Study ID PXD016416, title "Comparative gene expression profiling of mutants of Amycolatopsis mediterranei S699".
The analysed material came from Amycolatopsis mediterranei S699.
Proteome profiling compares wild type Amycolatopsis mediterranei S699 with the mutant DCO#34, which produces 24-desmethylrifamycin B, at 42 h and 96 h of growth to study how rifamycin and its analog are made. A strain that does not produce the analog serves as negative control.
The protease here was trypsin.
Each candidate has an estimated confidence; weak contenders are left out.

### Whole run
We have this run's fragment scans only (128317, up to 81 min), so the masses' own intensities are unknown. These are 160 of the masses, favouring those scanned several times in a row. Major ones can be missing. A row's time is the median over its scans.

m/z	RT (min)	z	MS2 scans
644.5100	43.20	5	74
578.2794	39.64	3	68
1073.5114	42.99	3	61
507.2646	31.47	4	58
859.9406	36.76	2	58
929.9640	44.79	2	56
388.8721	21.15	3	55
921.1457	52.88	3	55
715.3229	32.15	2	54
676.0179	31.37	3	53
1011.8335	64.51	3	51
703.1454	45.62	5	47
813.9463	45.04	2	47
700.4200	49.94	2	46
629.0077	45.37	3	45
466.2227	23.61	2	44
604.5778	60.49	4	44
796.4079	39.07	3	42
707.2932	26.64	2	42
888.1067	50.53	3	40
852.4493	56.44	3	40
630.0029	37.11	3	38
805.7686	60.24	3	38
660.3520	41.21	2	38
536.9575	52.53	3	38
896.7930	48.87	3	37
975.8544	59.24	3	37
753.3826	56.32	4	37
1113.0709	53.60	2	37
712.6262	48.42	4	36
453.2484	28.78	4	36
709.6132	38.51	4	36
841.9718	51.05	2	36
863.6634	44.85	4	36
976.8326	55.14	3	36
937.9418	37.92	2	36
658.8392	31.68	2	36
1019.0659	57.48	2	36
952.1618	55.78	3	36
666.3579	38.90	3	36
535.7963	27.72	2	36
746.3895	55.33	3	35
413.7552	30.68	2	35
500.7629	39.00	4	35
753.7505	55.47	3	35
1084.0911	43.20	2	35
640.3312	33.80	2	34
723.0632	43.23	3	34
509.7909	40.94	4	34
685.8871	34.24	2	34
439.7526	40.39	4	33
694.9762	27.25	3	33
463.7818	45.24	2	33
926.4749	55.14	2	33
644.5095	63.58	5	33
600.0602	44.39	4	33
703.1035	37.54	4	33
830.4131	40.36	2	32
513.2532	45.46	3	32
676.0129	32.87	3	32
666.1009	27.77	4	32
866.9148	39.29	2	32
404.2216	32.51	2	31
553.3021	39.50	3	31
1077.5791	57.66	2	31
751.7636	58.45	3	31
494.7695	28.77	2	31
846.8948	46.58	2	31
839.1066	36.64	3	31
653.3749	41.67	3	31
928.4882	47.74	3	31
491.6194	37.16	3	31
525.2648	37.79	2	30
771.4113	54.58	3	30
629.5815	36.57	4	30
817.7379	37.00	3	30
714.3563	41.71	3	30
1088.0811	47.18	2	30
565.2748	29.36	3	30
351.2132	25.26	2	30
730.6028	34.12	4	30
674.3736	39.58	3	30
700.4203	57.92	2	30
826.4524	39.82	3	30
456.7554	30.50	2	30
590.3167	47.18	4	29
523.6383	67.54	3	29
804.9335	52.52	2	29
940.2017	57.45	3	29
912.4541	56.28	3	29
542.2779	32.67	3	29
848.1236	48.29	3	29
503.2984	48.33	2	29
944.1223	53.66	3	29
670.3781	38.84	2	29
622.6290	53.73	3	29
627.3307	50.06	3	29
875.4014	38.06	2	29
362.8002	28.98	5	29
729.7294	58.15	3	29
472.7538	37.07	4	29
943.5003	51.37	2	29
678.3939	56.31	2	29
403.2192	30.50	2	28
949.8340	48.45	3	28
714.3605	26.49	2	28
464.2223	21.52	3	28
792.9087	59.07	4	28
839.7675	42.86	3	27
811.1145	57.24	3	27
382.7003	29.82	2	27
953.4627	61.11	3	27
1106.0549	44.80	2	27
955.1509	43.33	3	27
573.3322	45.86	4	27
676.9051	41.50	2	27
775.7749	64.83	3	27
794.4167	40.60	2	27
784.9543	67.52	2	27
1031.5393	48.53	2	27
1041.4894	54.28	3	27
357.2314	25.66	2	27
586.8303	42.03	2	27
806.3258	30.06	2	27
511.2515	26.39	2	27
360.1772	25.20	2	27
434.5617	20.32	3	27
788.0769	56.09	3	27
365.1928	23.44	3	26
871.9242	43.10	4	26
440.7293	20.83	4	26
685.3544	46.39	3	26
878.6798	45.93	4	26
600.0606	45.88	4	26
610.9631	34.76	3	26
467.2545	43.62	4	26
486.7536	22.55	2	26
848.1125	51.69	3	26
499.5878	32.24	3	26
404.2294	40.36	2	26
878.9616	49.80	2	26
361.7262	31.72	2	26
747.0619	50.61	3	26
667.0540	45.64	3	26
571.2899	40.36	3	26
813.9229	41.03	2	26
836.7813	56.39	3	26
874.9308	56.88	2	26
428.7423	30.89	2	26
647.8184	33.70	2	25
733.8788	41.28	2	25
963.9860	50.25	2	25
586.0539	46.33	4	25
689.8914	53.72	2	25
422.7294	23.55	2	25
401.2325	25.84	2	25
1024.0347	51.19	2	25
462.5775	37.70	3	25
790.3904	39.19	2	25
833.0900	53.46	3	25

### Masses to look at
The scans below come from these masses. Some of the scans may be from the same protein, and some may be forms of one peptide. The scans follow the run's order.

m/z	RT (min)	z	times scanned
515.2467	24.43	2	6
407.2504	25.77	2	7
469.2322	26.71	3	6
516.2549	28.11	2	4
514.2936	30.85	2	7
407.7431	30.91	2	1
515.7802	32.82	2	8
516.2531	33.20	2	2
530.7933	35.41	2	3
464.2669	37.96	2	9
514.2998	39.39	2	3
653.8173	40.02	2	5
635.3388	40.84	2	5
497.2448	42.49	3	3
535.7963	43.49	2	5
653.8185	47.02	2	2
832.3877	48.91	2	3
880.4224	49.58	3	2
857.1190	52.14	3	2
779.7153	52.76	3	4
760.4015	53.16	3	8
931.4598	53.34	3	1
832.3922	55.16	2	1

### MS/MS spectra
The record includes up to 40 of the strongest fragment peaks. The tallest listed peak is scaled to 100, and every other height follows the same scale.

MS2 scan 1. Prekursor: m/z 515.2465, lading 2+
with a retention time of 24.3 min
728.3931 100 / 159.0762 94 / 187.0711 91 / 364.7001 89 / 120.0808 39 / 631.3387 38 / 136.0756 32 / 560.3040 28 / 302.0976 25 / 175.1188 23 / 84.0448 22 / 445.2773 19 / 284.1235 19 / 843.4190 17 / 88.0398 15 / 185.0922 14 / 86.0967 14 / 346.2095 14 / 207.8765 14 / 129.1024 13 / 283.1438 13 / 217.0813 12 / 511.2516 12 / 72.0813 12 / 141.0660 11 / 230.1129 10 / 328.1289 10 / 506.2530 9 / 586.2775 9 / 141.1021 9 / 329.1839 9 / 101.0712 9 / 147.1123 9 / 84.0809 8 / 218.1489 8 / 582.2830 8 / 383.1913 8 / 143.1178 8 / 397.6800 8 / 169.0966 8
Fragment assignments: 72.0813 imm(V), 84.0448 imm(Q-NH3), 84.0809 imm(K-NH3), 88.0398 a1+, 101.0712 imm(Q), 129.1024 y1-H2O+, 141.1021 int(PA-CO), 147.1123 y1+, 159.0762 a2+, 169.0966 int(PA), 187.0711 b2+, 218.1489 y2+, 284.1235 int(ADP), 302.0976 b3+, 329.1839 y3-NH3+, 346.2095 y3+, 364.7001 y7++, 383.1913 int(PADV), 445.2773 y4+, 511.2516 int(PADVQ), 560.3040 y5+, 631.3387 y6+, 728.3931 y7+, 843.4190 y8+
Peptide candidates:
1. DADPADVQAK | 0.99
Protein: Glutamyl-tRNA synthetase (gltX, A0A9R0NXX6)

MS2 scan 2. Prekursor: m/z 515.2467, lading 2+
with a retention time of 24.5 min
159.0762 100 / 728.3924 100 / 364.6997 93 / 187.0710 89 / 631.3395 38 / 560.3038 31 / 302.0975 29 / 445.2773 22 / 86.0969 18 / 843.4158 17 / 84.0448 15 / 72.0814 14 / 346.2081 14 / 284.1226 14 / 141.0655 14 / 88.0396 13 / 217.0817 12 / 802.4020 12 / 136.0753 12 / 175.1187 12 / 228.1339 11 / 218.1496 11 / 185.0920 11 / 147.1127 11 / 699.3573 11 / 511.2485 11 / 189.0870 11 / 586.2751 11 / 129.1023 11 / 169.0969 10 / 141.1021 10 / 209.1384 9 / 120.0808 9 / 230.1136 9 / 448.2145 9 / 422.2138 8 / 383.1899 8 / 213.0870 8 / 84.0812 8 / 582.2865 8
Same precursor as scan 1 and at about the same time. Shared peaks include scan 1's y2+, y3+, y4+, y5+, y6+, y7+, y7++ and y8+.
Fragment assignments: 72.0814 imm(V), 84.0448 imm(Q-NH3), 84.0812 imm(K-NH3), 88.0396 a1+, 129.1023 y1-H2O+, 141.1021 int(PA-CO), 147.1127 y1+, 159.0762 a2+, 169.0969 int(PA), 185.0920 int(DP-CO), 187.0710 b2+, 213.0870 int(DP), 218.1496 y2+, 228.1339 int(VQ), 284.1226 int(ADP), 302.0975 b3+, 346.2081 y3+, 364.6997 y7++, 383.1899 int(PADV), 422.2138 y8++, 445.2773 y4+, 511.2485 int(PADVQ), 560.3038 y5+, 582.2865 int(PADVQA), 631.3395 y6+, 728.3924 y7+, 843.4158 y8+
Peptide candidates:
1. DADPADVQAK | 0.99
Protein: Glutamyl-tRNA synthetase (gltX, A0A9R0NXX6)

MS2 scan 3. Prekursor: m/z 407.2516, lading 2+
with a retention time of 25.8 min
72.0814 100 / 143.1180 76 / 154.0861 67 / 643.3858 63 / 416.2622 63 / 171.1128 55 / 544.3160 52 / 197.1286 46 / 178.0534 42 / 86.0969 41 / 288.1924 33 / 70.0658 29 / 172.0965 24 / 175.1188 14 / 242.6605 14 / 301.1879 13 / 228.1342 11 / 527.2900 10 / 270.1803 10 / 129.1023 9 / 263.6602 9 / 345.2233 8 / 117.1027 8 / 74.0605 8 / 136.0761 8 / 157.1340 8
Fragment assignments: 72.0814 imm(V), 143.1180 a2+, 171.1128 b2+, 175.1188 y1+, 228.1342 int(VQ), 270.1803 b3+, 345.2233 y3+, 416.2622 y4+, 527.2900 y5-NH3+, 544.3160 y5+, 643.3858 y6+
Peptide candidates:
1. AVVQAVAR | 0.99
Protein: Glutamyl-tRNA synthetase (gltX, A0A9R0NXX6)

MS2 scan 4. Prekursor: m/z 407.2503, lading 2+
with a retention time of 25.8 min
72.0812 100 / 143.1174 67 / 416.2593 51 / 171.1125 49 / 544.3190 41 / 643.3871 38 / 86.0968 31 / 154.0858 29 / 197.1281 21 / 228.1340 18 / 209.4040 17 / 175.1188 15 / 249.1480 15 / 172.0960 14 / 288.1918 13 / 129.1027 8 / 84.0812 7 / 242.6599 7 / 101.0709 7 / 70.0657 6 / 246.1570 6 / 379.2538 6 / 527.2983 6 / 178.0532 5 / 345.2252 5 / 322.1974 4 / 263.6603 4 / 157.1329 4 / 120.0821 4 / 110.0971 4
The same precursor as scan 3 and at about the same time. Shared peaks include that scan's b2+, y1+, y3+, y4+, y5+ and y6+.
Fragment assignments: 72.0812 imm(V), 101.0709 imm(Q), 143.1174 a2+, 171.1125 b2+, 175.1188 y1+, 228.1340 int(VQ), 246.1570 y2+, 322.1974 y6++, 345.2252 y3+, 416.2593 y4+, 527.2983 y5-NH3+, 544.3190 y5+, 643.3871 y6+
Peptide candidates:
1. AVVQAVAR | 0.99
Protein: Glutamyl-tRNA synthetase (gltX, A0A9R0NXX6)

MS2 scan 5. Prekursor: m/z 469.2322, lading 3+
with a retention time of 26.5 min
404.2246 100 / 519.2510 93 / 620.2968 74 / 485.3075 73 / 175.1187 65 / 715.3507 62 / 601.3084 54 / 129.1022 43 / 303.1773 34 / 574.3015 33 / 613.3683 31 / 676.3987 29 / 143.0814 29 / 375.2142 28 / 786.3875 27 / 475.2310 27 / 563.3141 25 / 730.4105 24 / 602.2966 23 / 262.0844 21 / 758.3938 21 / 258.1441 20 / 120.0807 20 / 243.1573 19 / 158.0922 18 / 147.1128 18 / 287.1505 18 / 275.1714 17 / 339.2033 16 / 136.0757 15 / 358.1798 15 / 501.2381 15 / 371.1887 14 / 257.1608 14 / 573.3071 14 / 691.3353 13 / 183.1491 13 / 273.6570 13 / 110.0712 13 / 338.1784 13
Fragment assignments: 120.0807 imm(F), 158.0922 y1-NH3+, 175.1187 y1+, 287.1505 b2-NH3+, 303.1773 y3+, 358.1798 b6++, 375.2142 b3+, 404.2246 y4+, 501.2381 y5-H2O+, 519.2510 y5+, 601.3084 b5+, 620.2968 y6+, 691.3353 y7+, 715.3507 b6+, 758.3938 a7+, 786.3875 b7+
Peptide candidates:
1. FRAPENATDTGAR | 0.99
Protein: Glutamyl-tRNA synthetase (gltX, A0A9R0NXX6)
Likely also present: KVC[Carbamidomethyl]SVTGSTPIQK/3 at m/z 468.92, with 147.1128 y1+, 275.1714 y2+, 475.2310 b4+, 485.3075 y4+, 574.3015 b5+, 730.4105 y7+

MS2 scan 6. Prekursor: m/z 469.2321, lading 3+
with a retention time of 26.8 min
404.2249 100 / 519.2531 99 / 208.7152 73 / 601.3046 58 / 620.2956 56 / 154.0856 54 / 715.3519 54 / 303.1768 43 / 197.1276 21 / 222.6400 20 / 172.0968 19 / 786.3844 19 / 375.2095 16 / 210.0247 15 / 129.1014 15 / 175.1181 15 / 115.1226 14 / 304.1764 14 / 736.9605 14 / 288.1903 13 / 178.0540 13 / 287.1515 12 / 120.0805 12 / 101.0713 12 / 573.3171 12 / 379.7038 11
Same precursor as scan 5 and at about the same time. The peaks in common include scan 5's b5+, b6+, b7+, y1+, y3+, y4+, y5+ and y6+.
Fragment assignments: 120.0805 imm(F), 175.1181 y1+, 287.1515 b2-NH3+, 303.1768 y3+, 304.1764 b2+, 375.2095 b3+, 404.2249 y4+, 519.2531 y5+, 601.3046 b5+, 620.2956 y6+, 715.3519 b6+, 786.3844 b7+
Peptide candidates:
1. FRAPENATDTGAR | 0.99
Protein: Glutamyl-tRNA synthetase (gltX, A0A9R0NXX6)

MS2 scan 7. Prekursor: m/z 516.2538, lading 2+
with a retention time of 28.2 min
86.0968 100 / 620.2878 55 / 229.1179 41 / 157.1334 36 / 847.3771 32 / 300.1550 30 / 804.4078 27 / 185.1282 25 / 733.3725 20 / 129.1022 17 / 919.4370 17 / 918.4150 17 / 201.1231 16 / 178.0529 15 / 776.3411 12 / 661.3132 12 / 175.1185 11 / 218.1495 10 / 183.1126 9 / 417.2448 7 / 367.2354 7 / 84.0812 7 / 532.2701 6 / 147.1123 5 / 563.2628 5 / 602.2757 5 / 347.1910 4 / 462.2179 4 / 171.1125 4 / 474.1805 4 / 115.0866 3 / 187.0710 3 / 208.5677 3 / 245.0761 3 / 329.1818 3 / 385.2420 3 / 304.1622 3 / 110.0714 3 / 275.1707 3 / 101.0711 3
Fragment assignments: 86.0968 imm(L/I), 157.1334 a2+, 175.1185 y1+, 185.1282 b2+, 187.0710 int(AD), 245.0761 int(DE), 304.1622 y2+, 417.2448 y3+, 532.2701 y4+, 661.3132 y5+, 776.3411 y6+, 847.3771 y7+, 918.4150 y8+
Peptide candidates:
1. LAADEDIER | 0.99
Protein: Glutamyl-tRNA synthetase (gltX, A0A9R0NXX6)
Likely also present: LDAIGTDEAK/2 at m/z 516.76, with 147.1123 y1+, 218.1495 y2+, 229.1179 b2+, 300.1550 b3+, 347.1910 y3+, 462.2179 y4+, 563.2628 y5+, 620.2878 y6+, 733.3725 y7+, 804.4078 y8+, 919.4370 y9+

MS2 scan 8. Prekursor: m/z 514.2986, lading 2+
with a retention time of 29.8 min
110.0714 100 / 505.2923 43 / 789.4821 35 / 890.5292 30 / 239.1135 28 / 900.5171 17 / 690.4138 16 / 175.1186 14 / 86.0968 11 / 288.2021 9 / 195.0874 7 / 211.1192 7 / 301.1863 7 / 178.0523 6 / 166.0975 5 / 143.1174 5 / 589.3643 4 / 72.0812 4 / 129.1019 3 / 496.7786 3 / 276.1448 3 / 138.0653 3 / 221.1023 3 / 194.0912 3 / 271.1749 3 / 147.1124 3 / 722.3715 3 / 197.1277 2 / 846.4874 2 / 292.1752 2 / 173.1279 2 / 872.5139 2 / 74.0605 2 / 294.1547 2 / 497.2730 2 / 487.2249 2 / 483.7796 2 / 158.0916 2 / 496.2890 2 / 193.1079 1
Fragment assignments: 72.0812 imm(V), 74.0605 imm(T), 86.0968 imm(L/I), 110.0714 imm(H), 158.0916 y1-NH3+, 175.1186 y1+, 211.1192 a2+, 221.1023 b2-H2O+, 239.1135 b2+, 271.1749 y2-NH3+, 288.2021 y2+, 505.2923 precursor-H2O++, 589.3643 y5+, 690.4138 y6+, 789.4821 y7+, 872.5139 y8-H2O+, 890.5292 y8+
Peptide candidates:
1. HTVTSTLLR | 0.99
Protein: Enterochelin esterase and related enzyme (RAM_21410, A0A9R0NY26)

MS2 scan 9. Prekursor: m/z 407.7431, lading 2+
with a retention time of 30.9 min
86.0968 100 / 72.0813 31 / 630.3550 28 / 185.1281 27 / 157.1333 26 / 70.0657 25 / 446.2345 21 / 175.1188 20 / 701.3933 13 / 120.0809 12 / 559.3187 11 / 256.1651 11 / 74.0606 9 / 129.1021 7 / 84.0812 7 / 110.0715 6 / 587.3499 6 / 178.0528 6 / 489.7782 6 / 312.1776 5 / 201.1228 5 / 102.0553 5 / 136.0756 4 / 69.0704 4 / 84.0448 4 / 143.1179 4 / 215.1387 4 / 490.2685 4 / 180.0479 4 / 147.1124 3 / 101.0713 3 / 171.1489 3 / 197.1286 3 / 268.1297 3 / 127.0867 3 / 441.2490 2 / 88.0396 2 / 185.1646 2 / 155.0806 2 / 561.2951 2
Fragment assignments: 72.0813 imm(V), 86.0968 imm(L/I), 88.0396 imm(D), 157.1333 a2+, 175.1188 y1+, 185.1281 b2+, 256.1651 b3+, 446.2345 y4+, 559.3187 y5+, 630.3550 y6+, 701.3933 y7+
Peptide candidates:
1. IAALGVDR | 0.99
Protein: Glutamyl-tRNA synthetase (gltX, A0A9R0NXX6)

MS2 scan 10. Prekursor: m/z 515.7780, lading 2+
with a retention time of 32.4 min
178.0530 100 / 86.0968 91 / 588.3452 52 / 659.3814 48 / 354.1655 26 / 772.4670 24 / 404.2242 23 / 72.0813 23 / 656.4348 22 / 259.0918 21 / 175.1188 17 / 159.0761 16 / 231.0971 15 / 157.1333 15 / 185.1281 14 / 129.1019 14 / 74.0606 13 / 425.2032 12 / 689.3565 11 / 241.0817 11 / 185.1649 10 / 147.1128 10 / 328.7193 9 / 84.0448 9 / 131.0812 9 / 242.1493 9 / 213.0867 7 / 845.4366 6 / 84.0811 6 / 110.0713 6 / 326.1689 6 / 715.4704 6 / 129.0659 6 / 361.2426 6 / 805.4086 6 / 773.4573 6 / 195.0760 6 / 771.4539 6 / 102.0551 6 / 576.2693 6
Fragment assignments: 74.0606 imm(T), 84.0448 imm(E-H2O), 86.0968 imm(L/I), 102.0551 a1+, 157.1333 int(LA-CO), 175.1188 y1+, 185.1281 int(LA), 231.0971 a2+, 241.0817 b2-H2O+, 259.0918 b2+, 354.1655 b3-H2O+, 404.2242 y3+, 425.2032 b4-H2O+, 588.3452 y5+, 659.3814 y6+, 772.4670 y7+
Peptide candidates:
1. EELAAITQR | 0.99
Protein: Glutamyl-tRNA synthetase (gltX, A0A9R0NXX6)

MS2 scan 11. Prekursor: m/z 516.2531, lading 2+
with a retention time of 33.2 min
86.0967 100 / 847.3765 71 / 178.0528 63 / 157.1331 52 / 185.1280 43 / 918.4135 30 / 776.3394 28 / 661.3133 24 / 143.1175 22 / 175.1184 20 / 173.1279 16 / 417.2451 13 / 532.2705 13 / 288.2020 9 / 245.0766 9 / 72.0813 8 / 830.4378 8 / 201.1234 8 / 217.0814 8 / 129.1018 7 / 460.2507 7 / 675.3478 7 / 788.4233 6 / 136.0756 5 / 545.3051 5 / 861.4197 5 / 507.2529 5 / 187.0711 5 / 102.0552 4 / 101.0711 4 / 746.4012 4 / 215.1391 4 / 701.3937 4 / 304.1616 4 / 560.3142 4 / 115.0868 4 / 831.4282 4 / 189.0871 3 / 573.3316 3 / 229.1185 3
Same precursor as scan 7, but 5 min later. Shared peaks include that scan's y1+, y2+, y3+, y4+, y5+, y6+, y7+ and y8+.
Fragment assignments: 86.0967 imm(L/I), 102.0552 imm(E), 157.1331 a2+, 175.1184 y1+, 185.1280 b2+, 187.0711 int(AD), 201.1234 int(DI-CO), 217.0814 int(DE-CO), 229.1185 int(DI), 245.0766 int(DE), 304.1616 y2+, 417.2451 y3+, 532.2705 y4+, 661.3133 y5+, 776.3394 y6+, 847.3765 y7+, 918.4135 y8+
Peptide candidates:
1. LAADEDIER | 0.99
Protein: Glutamyl-tRNA synthetase (gltX, A0A9R0NXX6)

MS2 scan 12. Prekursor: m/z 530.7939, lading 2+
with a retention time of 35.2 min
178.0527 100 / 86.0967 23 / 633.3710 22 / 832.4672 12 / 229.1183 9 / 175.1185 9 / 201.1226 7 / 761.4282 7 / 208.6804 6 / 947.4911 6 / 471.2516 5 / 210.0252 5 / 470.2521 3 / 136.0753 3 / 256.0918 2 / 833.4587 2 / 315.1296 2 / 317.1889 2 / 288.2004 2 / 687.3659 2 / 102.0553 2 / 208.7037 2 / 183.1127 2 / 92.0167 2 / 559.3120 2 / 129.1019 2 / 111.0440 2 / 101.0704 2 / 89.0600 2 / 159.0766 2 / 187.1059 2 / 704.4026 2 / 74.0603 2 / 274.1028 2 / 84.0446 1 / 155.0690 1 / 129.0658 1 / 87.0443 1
Fragment assignments: 86.0967 imm(L/I), 136.0753 imm(Y), 175.1185 y1+, 201.1226 a2+, 229.1183 b2+, 315.1296 int(DAGA), 317.1889 y5++, 633.3710 y5+, 704.4026 y6+, 761.4282 y7+, 832.4672 y8+, 947.4911 y9+
Peptide candidates:
1. LDAGAPYVVR | 0.99
Protein: Glutamyl-tRNA synthetase (gltX, A0A9R0NXX6)

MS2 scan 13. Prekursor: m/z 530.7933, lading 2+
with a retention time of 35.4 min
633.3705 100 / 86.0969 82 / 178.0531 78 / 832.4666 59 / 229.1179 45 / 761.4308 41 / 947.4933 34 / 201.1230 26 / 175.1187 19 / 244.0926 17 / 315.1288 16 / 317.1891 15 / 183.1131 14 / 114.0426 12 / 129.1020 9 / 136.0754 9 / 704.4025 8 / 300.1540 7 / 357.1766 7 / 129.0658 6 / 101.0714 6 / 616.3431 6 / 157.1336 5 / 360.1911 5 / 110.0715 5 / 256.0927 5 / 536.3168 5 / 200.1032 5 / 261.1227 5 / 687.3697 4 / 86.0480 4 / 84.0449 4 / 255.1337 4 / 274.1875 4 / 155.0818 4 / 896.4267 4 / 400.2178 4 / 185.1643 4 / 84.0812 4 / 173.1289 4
The same precursor as scan 12 and at about the same time. The peaks in common include scan 12's b2+, y1+, y5+, y5++, y6+, y7+, y8+ and y9+.
Fragment assignments: 86.0969 imm(L/I), 101.0714 int(AG-CO), 129.0658 int(AG), 136.0754 imm(Y), 175.1187 y1+, 200.1032 int(AGA), 201.1230 a2+, 229.1179 b2+, 244.0926 int(DAG), 261.1227 int(PY), 274.1875 y2+, 300.1540 b3+, 315.1288 int(DAGA), 317.1891 y5++, 357.1766 b4+, 360.1911 int(PYV), 536.3168 y4+, 616.3431 y5-NH3+, 633.3705 y5+, 704.4025 y6+, 761.4308 y7+, 832.4666 y8+, 947.4933 y9+
Peptide candidates:
1. LDAGAPYVVR | 0.99
Protein: Glutamyl-tRNA synthetase (gltX, A0A9R0NXX6)

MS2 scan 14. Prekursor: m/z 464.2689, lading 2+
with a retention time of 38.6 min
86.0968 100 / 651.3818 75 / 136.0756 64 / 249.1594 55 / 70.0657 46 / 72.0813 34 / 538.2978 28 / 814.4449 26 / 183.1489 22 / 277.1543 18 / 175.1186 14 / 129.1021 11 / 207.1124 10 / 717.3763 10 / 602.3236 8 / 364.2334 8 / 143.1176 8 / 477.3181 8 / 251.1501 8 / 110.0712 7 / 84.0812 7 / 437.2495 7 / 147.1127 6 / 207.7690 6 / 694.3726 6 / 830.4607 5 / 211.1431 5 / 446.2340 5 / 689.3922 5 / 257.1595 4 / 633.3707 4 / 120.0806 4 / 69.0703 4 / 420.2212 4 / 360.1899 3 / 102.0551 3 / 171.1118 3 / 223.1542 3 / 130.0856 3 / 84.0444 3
Fragment assignments: 72.0813 imm(V), 86.0968 imm(L/I), 136.0756 imm(Y), 175.1186 y1+, 249.1594 a2+, 257.1595 y2-NH3+, 277.1543 b2+, 420.2212 y3-NH3+, 437.2495 y3+, 538.2978 y4+, 633.3707 y5-H2O+, 651.3818 y5+, 814.4449 y6+
Peptide candidates:
1. IYLTYVR | 0.99
Protein: Glutamyl-tRNA synthetase (gltX, A0A9R0NXX6)
Likely also present: HLIIPDVGVNGQK/3 at m/z 463.93, with 147.1127 y1+, 251.1501 b2+, 364.2334 b3+, 446.2340 y4+, 477.3181 b4+, 602.3236 y6+, 689.3922 b6+

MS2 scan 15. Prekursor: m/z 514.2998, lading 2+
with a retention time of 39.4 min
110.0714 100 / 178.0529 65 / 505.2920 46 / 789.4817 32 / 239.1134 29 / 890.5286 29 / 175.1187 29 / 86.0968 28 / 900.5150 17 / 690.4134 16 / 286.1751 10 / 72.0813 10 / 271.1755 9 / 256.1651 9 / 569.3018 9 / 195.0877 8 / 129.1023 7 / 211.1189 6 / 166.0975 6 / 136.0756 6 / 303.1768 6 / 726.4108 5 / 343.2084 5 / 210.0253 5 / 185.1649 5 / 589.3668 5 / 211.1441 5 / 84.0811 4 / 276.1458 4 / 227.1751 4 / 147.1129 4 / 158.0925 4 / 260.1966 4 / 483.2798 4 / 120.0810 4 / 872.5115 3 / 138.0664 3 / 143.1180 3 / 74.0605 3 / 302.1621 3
The same precursor as scan 8, but 10 min later. Recurring here: that scan's b2+, y1+, y5+, y6+, y7+ and y8+.
Fragment assignments: 72.0813 imm(V), 74.0605 imm(T), 86.0968 imm(L/I), 110.0714 imm(H), 158.0925 y1-NH3+, 175.1187 y1+, 211.1189 a2+, 227.1751 int(LL), 239.1134 b2+, 271.1755 y2-NH3+, 505.2920 precursor-H2O++, 589.3668 y5+, 690.4134 y6+, 789.4817 y7+, 872.5115 y8-H2O+, 890.5286 y8+
Peptide candidates:
1. HTVTSTLLR | 0.99
Protein: Enterochelin esterase and related enzyme (RAM_21410, A0A9R0NY26)

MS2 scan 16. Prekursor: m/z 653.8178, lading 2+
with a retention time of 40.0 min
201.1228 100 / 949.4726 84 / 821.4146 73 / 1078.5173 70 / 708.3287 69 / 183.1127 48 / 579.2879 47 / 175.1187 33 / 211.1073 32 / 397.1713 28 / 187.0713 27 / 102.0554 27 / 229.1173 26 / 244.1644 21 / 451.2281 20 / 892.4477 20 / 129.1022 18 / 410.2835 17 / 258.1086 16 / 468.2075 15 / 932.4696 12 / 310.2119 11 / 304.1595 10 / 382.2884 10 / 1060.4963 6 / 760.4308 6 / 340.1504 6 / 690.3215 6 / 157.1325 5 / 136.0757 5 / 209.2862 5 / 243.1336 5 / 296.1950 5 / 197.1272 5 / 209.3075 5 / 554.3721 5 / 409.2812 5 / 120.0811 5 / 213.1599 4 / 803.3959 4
Fragment assignments: 102.0554 a1+, 120.0811 imm(F), 175.1187 y1+, 187.0713 int(EG), 201.1228 a2+, 211.1073 b2-H2O+, 229.1173 b2+, 243.1336 int(LE), 258.1086 int(EQ), 304.1595 y2+, 340.1504 b3-H2O+, 397.1713 b4-H2O+, 451.2281 y3+, 468.2075 b5-H2O+, 579.2879 y4+, 690.3215 y5-H2O+, 708.3287 y5+, 803.3959 y6-H2O+, 821.4146 y6+, 892.4477 y7+, 949.4726 y8+, 1060.4963 y9-H2O+, 1078.5173 y9+
Peptide candidates:
1. EVEGALEQFER | 0.99
Protein: Glutamyl-tRNA synthetase (gltX, A0A9R0NXX6)

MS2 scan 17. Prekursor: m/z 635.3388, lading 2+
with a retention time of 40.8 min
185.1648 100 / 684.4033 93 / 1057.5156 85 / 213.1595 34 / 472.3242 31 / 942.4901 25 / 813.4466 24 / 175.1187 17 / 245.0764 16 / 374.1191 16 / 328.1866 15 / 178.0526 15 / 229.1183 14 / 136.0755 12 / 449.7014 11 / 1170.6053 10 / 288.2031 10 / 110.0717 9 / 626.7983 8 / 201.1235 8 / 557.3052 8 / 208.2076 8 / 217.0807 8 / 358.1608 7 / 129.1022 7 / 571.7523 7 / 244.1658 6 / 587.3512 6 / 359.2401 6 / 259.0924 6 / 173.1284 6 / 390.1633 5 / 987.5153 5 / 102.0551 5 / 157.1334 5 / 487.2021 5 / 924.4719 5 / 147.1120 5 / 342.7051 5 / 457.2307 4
Fragment assignments: 102.0551 imm(E), 175.1187 y1+, 185.1648 a2+, 201.1235 int(LD-CO), 213.1595 b2+, 217.0807 int(DE-CO), 229.1183 int(LD), 245.0764 int(DE), 259.0924 int(EE), 288.2031 y2+, 328.1866 b3+, 342.7051 y6++, 358.1608 int(LDE), 359.2401 y3+, 374.1191 int(DEE), 457.2307 b4+, 472.3242 y4+, 487.2021 int(LDEE), 587.3512 y5+, 684.4033 y6+, 813.4466 y7+, 924.4719 y8-H2O+, 942.4901 y8+, 1057.5156 y9+, 1170.6053 y10+
Peptide candidates:
1. VLDEEPDLALR | 0.99
Protein: Glutamyl-tRNA synthetase (gltX, A0A9R0NXX6)

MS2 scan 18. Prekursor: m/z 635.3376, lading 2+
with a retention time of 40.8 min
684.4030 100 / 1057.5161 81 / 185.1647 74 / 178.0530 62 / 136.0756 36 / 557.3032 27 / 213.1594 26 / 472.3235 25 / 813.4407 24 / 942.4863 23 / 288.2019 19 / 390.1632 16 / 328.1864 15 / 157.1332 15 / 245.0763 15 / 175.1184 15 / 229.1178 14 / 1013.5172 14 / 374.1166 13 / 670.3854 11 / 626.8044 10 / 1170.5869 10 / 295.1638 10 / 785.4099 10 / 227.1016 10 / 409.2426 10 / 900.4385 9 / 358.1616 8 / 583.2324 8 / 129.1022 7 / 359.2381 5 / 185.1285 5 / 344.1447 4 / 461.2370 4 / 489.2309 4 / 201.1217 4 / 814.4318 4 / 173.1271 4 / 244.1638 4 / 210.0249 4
Same precursor as scan 17 and at about the same time. The peaks in common include that scan's y2+, y3+, y4+, y6+, y7+, y8+, y9+ and y10+.
Fragment assignments: 157.1332 int(LA-CO), 175.1184 y1+, 185.1285 int(LA), 185.1647 a2+, 201.1217 int(LD-CO), 213.1594 b2+, 227.1016 int(EP), 229.1178 int(LD), 245.0763 int(DE), 288.2019 y2+, 328.1864 b3+, 358.1616 int(LDE), 359.2381 y3+, 374.1166 int(DEE), 472.3235 y4+, 684.4030 y6+, 813.4407 y7+, 942.4863 y8+, 1057.5161 y9+, 1170.5869 y10+
Peptide candidates:
1. VLDEEPDLALR | 0.99
Protein: Glutamyl-tRNA synthetase (gltX, A0A9R0NXX6)
Likely also present: QELDDLPGDLR/2 at m/z 635.82, with 557.3032 y5+, 670.3854 y6+, 785.4099 y7+, 900.4385 y8+, 1013.5172 y9+

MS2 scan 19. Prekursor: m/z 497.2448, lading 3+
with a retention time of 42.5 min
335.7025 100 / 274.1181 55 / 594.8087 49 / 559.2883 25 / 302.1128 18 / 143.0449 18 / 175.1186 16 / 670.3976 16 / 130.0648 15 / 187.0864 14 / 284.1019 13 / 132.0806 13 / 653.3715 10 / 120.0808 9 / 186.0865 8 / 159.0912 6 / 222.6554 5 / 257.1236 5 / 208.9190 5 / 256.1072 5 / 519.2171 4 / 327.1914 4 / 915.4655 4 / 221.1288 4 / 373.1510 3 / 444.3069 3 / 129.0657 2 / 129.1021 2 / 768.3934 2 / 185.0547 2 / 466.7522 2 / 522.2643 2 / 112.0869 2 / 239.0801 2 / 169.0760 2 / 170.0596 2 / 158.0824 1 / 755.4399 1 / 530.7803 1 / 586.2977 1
Fragment assignments: 112.0869 imm(R-NH3), 120.0808 imm(F), 129.0657 int(AG), 159.0912 imm(W), 175.1186 y1+, 186.0865 int(GQ), 222.6554 y3++, 257.1236 int(AGQ), 274.1181 a2+, 284.1019 b2-H2O+, 302.1128 b2+, 327.1914 y5-NH3++, 335.7025 y5++, 373.1510 b3+, 444.3069 y3+, 466.7522 y7++, 522.2643 y8-NH3++, 530.7803 y8++, 559.2883 y9++, 586.2977 y10-NH3++, 594.8087 y10++, 653.3715 y5-NH3+, 670.3976 y5+, 768.3934 y6-NH3+, 915.4655 y7-NH3+
Peptide candidates:
1. DWAGQFDPELRR | 0.99
Protein: Glutamyl-tRNA synthetase (gltX, A0A9R0NXX6)

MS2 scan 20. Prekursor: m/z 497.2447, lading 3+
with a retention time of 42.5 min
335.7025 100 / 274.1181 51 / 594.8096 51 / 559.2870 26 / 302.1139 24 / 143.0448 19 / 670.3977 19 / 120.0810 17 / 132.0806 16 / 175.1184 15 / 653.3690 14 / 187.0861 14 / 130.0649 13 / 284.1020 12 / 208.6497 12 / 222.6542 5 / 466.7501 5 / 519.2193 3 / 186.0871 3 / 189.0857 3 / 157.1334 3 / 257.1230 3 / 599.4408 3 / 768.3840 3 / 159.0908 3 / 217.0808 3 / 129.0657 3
The same precursor as scan 19 and at about the same time. Shared peaks include that scan's b2+, y1+, y3++, y5+, y5++, y7++, y9++ and y10++.
Fragment assignments: 120.0810 imm(F), 129.0657 int(AG), 159.0908 imm(W), 175.1184 y1+, 186.0871 int(GQ), 222.6542 y3++, 257.1230 int(AGQ), 274.1181 a2+, 284.1020 b2-H2O+, 302.1139 b2+, 335.7025 y5++, 466.7501 y7++, 559.2870 y9++, 594.8096 y10++, 653.3690 y5-NH3+, 670.3977 y5+
Peptide candidates:
1. DWAGQFDPELRR | 0.99
Protein: Glutamyl-tRNA synthetase (gltX, A0A9R0NXX6)

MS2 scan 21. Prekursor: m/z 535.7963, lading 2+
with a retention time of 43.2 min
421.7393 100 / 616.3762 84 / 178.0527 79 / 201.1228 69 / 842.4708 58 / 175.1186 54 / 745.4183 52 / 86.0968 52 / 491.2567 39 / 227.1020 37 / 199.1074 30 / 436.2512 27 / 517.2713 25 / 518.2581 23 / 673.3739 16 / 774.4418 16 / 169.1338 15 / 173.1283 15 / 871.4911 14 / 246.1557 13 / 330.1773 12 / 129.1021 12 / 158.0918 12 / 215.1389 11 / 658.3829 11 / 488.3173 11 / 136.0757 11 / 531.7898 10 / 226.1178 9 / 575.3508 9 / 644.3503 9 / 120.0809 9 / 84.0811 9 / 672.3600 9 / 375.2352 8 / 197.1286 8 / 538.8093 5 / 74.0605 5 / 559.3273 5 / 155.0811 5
Fragment assignments: 74.0605 imm(T), 86.0968 imm(L/I), 158.0918 y1-NH3+, 175.1186 y1+, 199.1074 int(PE-CO), 201.1228 a2+, 227.1020 int(PE), 375.2352 y3+, 421.7393 y8++, 488.3173 y4+, 616.3762 y6+, 745.4183 y7+, 842.4708 y8+
Peptide candidates:
1. DLPEGALVTR | 0.98
Protein: Glutamyl-tRNA synthetase (gltX, A0A9R0NXX6)

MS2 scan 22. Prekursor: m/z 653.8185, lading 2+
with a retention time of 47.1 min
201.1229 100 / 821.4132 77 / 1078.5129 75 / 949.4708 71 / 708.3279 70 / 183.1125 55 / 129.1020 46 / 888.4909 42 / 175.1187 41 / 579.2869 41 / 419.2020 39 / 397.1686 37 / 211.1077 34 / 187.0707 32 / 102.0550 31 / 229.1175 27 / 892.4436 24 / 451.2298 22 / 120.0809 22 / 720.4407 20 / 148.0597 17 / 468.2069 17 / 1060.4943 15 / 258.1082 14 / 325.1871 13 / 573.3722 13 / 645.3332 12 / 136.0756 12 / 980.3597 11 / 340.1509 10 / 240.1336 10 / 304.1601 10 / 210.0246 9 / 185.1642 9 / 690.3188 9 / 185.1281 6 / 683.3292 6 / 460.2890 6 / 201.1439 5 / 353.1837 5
The same precursor as scan 16, but 7 min later. Shared peaks include scan 16's y2+, y3+, y4+, y5+, y6+, y7+, y8+ and y9+.
Fragment assignments: 102.0550 a1+, 120.0809 imm(F), 175.1187 y1+, 185.1281 int(AL), 187.0707 int(EG), 201.1229 a2+, 211.1077 b2-H2O+, 229.1175 b2+, 258.1082 int(EQ), 304.1601 y2+, 340.1509 b3-H2O+, 397.1686 b4-H2O+, 451.2298 y3+, 468.2069 b5-H2O+, 579.2869 y4+, 690.3188 y5-H2O+, 708.3279 y5+, 821.4132 y6+, 892.4436 y7+, 949.4708 y8+, 1060.4943 y9-H2O+, 1078.5129 y9+
Peptide candidates:
1. EVEGALEQFER | 0.99
Protein: Glutamyl-tRNA synthetase (gltX, A0A9R0NXX6)

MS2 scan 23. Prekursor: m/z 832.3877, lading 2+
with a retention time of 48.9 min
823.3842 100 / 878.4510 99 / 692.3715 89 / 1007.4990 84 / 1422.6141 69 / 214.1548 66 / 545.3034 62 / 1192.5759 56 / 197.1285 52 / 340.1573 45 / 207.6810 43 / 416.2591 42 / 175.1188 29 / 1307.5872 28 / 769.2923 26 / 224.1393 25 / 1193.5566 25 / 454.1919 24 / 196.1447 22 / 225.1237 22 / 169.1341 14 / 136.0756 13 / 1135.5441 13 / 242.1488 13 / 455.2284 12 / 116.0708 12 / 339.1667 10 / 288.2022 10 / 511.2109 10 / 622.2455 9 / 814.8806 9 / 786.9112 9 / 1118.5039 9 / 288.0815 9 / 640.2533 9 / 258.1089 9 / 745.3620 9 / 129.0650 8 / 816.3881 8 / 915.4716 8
Fragment assignments: 175.1188 y1+, 214.1548 a2+, 224.1393 b2-H2O+, 225.1237 b2-NH3+, 242.1488 b2+, 258.1089 int(QE), 288.0815 int(DDG), 288.2022 y2+, 339.1667 b3-H2O+, 416.2591 y3+, 454.1919 b4-H2O+, 511.2109 b5-H2O+, 545.3034 y4+, 640.2533 b6-NH3+, 692.3715 y5+, 769.2923 b7-NH3+, 823.3842 precursor-H2O++, 878.4510 y6+, 1007.4990 y7+, 1135.5441 y8+, 1192.5759 y9+, 1307.5872 y10+, 1422.6141 y11+
Peptide candidates:
1. QLDDGQEWFEQIR | 0.99
Protein: Glutamyl-tRNA synthetase (gltX, A0A9R0NXX6)

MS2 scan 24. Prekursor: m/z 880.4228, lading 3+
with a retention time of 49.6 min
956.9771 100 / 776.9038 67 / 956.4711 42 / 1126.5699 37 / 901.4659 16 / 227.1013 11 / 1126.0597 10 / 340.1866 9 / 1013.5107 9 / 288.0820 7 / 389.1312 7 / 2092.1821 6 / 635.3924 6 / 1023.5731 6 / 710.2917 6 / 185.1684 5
Fragment assignments: 288.0820 b3+, 340.1866 int(PEL), 389.1312 b4+, 710.2917 b7-H2O+, 776.9038 y13++, 956.4711 y16++, 1126.0597 y19++
Peptide candidates:
1. DDGTPELPFDPQSGALRPEQWQR | 0.60
2. another sequence or form | 0.40
Protein: Enterochelin esterase and related enzyme (RAM_21410, A0A9R0NY26), if the peptide is right

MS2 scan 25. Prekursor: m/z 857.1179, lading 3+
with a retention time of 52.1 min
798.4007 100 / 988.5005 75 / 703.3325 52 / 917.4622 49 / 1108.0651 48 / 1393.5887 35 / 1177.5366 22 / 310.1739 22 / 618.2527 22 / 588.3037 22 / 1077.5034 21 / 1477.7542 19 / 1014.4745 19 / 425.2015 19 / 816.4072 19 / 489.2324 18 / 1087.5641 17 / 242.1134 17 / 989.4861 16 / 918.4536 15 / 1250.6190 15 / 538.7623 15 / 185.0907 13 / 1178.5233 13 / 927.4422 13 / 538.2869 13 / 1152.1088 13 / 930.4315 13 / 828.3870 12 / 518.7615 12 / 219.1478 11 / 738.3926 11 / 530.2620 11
Fragment assignments: 185.0907 int(PS), 242.1134 int(GPS), 588.3037 y5+, 703.3325 y6+, 798.4007 y7-H2O+, 816.4072 y7+, 917.4622 y8+, 988.5005 y9+, 1087.5641 y10+, 1108.0651 y21++, 1250.6190 y11+, 1477.7542 y14+
Peptide candidates:
1. LGPSPTGFVHVGGIYVATIDQDVAR | 0.90
Protein: Glutamyl-tRNA synthetase (gltX, A0A9R0NXX6)

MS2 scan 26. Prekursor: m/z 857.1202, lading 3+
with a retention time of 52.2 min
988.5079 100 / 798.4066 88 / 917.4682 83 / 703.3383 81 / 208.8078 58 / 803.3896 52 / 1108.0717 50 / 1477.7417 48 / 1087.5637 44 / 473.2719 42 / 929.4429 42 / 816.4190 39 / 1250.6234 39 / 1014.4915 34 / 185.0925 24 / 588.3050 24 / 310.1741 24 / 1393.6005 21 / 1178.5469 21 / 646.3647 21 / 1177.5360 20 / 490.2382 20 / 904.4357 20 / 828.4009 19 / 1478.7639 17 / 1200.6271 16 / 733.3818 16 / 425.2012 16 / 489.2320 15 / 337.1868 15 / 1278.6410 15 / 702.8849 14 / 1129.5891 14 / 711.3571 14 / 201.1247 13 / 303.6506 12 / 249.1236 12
Same precursor as scan 25 and at about the same time. Shared peaks include that scan's y6+, y7+, y8+, y9+, y10+, y11+, y14+ and y21++.
Fragment assignments: 185.0925 int(PS), 337.1868 b4-H2O+, 588.3050 y5+, 703.3383 y6+, 798.4066 y7-H2O+, 816.4190 y7+, 917.4682 y8+, 988.5079 y9+, 1087.5637 y10+, 1108.0717 y21++, 1250.6234 y11+, 1477.7417 y14+
Peptide candidates:
1. LGPSPTGFVHVGGIYVATIDQDVAR | 0.90
Protein: Glutamyl-tRNA synthetase (gltX, A0A9R0NXX6)

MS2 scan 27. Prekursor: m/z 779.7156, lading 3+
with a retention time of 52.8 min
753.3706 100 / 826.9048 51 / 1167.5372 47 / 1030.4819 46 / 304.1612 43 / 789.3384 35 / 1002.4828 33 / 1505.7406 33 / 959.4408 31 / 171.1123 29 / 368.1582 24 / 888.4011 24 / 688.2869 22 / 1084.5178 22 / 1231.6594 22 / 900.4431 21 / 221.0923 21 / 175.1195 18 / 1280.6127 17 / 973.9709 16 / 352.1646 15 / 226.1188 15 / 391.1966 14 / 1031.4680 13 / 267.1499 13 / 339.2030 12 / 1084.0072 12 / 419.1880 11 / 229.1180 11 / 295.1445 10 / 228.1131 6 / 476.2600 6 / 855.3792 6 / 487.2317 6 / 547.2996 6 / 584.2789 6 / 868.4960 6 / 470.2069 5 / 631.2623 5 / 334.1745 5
Fragment assignments: 171.1123 b2+, 175.1195 y1+, 221.0923 int(YG), 226.1188 int(PQ), 267.1499 int(FF-CO), 295.1445 int(FF), 304.1612 y2+, 334.1745 b3+, 339.2030 int(PQL), 352.1646 int(GFF), 368.1582 int(YGF), 391.1966 b4+, 419.1880 y3+, 476.2600 int(PQLH), 547.2996 int(PQLHA), 584.2789 y11++, 631.2623 y5+, 688.2869 y6+, 753.3706 y14++, 789.3384 y7+, 826.9048 y15++, 888.4011 y8+, 900.4431 y16++, 959.4408 y9+, 973.9709 y17++, 1002.4828 y18++, 1030.4819 y10+, 1084.0072 y19++, 1084.5178 y19++ iso1, 1167.5372 y11+, 1280.6127 y12+, 1505.7406 y14+
Peptide candidates:
1. AVYGFFFPQLHAAVTGPDDER | 0.99
Protein: Glutamyl-tRNA synthetase (gltX, A0A9R0NXX6)

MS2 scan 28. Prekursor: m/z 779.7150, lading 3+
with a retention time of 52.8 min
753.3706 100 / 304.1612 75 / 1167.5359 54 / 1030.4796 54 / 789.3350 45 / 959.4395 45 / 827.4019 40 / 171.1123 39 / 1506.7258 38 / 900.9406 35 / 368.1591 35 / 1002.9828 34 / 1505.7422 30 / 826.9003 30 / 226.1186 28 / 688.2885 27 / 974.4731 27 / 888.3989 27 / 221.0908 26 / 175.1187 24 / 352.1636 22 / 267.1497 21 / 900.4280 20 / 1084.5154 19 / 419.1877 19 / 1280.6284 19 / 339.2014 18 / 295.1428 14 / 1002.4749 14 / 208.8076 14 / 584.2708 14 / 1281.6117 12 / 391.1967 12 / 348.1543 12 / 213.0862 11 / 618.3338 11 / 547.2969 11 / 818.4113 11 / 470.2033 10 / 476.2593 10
The same precursor as scan 27 and at about the same time. The peaks in common include scan 27's y10+, y11+, y11++, y12+, y14+, y14++, y15++ and y18++.
Fragment assignments: 171.1123 b2+, 175.1187 y1+, 213.0862 int(PD), 221.0908 int(YG), 226.1186 int(PQ), 267.1497 int(FF-CO), 295.1428 int(FF), 304.1612 y2+, 339.2014 int(PQL), 352.1636 int(GFF), 368.1591 int(YGF), 391.1967 b4+, 419.1877 y3+, 476.2593 int(PQLH), 547.2969 int(PQLHA), 584.2708 y11++, 618.3338 int(PQLHAA), 688.2885 y6+, 753.3706 y14++, 789.3350 y7+, 826.9003 y15++, 827.4019 y15++ iso1, 888.3989 y8+, 959.4395 y9+, 1002.4749 y18++, 1030.4796 y10+, 1167.5359 y11+, 1280.6284 y12+, 1505.7422 y14+
Peptide candidates:
1. AVYGFFFPQLHAAVTGPDDER | 0.99
Protein: Glutamyl-tRNA synthetase (gltX, A0A9R0NXX6)

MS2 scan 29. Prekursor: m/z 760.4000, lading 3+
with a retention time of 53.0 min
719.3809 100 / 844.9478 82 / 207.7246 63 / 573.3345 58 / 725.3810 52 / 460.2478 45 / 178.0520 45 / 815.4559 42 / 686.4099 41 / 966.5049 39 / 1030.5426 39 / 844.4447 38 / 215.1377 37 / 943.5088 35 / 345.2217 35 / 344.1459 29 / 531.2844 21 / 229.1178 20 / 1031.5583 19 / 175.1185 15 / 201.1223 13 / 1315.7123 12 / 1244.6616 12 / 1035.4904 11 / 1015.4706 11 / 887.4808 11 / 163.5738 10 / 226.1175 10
Fragment assignments: 175.1185 y1+, 201.1223 a2+, 215.1377 int(TL), 229.1178 b2+, 344.1459 b3+, 345.2217 y3+, 460.2478 y4+, 573.3345 y5+, 686.4099 y6+, 815.4559 y7+, 943.5088 y9+, 1030.5426 y10+, 1035.4904 b10+, 1244.6616 y12+, 1315.7123 y13+
Peptide candidates:
1. LDDIAADHIATLSGAEILDAVR | 0.99
Protein: Glutamyl-tRNA synthetase (gltX, A0A9R0NXX6)

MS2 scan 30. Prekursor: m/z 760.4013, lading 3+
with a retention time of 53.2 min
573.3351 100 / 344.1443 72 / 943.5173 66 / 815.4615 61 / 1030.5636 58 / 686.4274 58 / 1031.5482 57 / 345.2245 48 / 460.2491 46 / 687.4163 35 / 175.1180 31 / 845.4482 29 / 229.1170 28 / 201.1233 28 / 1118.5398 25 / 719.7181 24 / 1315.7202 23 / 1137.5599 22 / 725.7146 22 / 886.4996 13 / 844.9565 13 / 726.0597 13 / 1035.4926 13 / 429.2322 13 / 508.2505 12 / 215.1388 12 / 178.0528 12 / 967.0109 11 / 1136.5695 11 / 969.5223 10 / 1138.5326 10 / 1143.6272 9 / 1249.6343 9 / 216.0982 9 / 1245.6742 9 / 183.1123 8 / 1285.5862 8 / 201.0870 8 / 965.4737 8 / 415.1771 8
The same precursor as scan 29 and at about the same time. Recurring here: scan 29's y1+, y3+, y4+, y5+, y7+, y9+, y10+ and y13+.
Fragment assignments: 175.1180 y1+, 201.0870 int(AE), 201.1233 a2+, 215.1388 int(TL), 216.0982 int(SGA), 229.1170 b2+, 344.1443 b3+, 345.2245 y3+, 460.2491 y4+, 573.3351 y5+, 686.4274 y6+, 815.4615 y7+, 886.4996 y8+, 943.5173 y9+, 1030.5636 y10+, 1035.4926 b10+, 1118.5398 b11-H2O+, 1136.5695 b11+, 1143.6272 y11+, 1249.6343 b12+, 1315.7202 y13+
Peptide candidates:
1. LDDIAADHIATLSGAEILDAVR | 0.99
Protein: Glutamyl-tRNA synthetase (gltX, A0A9R0NXX6)

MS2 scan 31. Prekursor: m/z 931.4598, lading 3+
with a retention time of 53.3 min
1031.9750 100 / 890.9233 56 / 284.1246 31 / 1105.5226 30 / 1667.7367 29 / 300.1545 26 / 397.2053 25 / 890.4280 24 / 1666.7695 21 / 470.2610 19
Fragment assignments: 284.1246 int(PAD), 300.1545 int(IDA), 470.2610 b5+, 890.4280 y14++, 1031.9750 y17++, 1105.5226 y18++, 1666.7695 y13+
Peptide candidates:
1. AVIDALFPADLPEPEHWEQQYPAR | 0.60
2. another sequence or form | 0.40
Protein: Glutamyl-tRNA synthetase (gltX, A0A9R0NXX6), if the peptide is right

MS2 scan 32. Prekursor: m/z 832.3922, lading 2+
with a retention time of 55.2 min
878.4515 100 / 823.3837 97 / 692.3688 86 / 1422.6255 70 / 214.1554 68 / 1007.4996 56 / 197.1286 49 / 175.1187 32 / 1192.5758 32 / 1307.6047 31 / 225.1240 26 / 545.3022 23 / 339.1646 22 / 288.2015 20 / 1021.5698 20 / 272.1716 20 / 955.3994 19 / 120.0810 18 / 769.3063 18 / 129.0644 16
Same precursor as scan 23, but 6 min later. Shared peaks include that scan's y2+, y4+, y5+, y6+, y7+, y9+, y10+ and y11+.
Fragment assignments: 120.0810 imm(F), 175.1187 y1+, 214.1554 a2+, 225.1240 b2-NH3+, 288.2015 y2+, 339.1646 b3-H2O+, 545.3022 y4+, 692.3688 y5+, 769.3063 b7-NH3+, 823.3837 precursor-H2O++, 878.4515 y6+, 1007.4996 y7+, 1192.5758 y9+, 1307.6047 y10+, 1422.6255 y11+
Peptide candidates:
1. QLDDGQEWFEQIR | 0.99
Protein: Glutamyl-tRNA synthetase (gltX, A0A9R0NXX6)

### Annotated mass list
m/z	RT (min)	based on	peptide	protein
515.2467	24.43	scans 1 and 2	DADPADVQAK	gltX
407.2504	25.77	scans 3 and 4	AVVQAVAR	gltX
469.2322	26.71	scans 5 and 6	FRAPENATDTGAR	gltX
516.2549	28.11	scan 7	LAADEDIER	gltX
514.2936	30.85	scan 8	HTVTSTLLR	Enterochelin esterase and related enzyme (A0A9R0NY26)
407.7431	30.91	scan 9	IAALGVDR	gltX
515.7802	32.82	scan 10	EELAAITQR	gltX
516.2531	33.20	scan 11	LAADEDIER	gltX
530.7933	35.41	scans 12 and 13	LDAGAPYVVR	gltX
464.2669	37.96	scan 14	IYLTYVR	gltX
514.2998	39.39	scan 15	HTVTSTLLR	Enterochelin esterase and related enzyme (A0A9R0NY26)
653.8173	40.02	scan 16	EVEGALEQFER	gltX
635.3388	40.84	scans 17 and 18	VLDEEPDLALR	gltX
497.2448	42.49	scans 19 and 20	DWAGQFDPELRR	gltX
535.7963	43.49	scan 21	DLPEGALVTR	gltX
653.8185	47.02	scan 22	EVEGALEQFER	gltX
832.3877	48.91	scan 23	QLDDGQEWFEQIR	gltX
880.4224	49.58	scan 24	DDGTPELPFDPQSGALRPEQWQR (uncertain)	Enterochelin esterase and related enzyme (A0A9R0NY26), if the peptide is right
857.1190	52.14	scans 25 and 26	LGPSPTGFVHVGGIYVATIDQDVAR	gltX
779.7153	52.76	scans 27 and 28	AVYGFFFPQLHAAVTGPDDER	gltX
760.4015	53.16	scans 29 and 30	LDDIAADHIATLSGAEILDAVR	gltX
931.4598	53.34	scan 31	AVIDALFPADLPEPEHWEQQYPAR (uncertain)	gltX, if the peptide is right
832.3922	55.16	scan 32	QLDDGQEWFEQIR	gltX

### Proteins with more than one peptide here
- Scans 1, 2, 3, 4, 5, 6, 7, 9, 10, 11, 12, 13, 14, 16, 17, 18, 19, 20, 21, 22, 23, 25, 26, 27, 28, 29, 30 and 32: 16 peptides of Glutamyl-tRNA synthetase (gltX, A0A9R0NXX6). These scans cover residues 29-63, 81-91, 98-106, 121-127, 143-151, 170-202, 362-406, 430-466 and 474-486 of its 553 residues. Scan 31 may belong here too.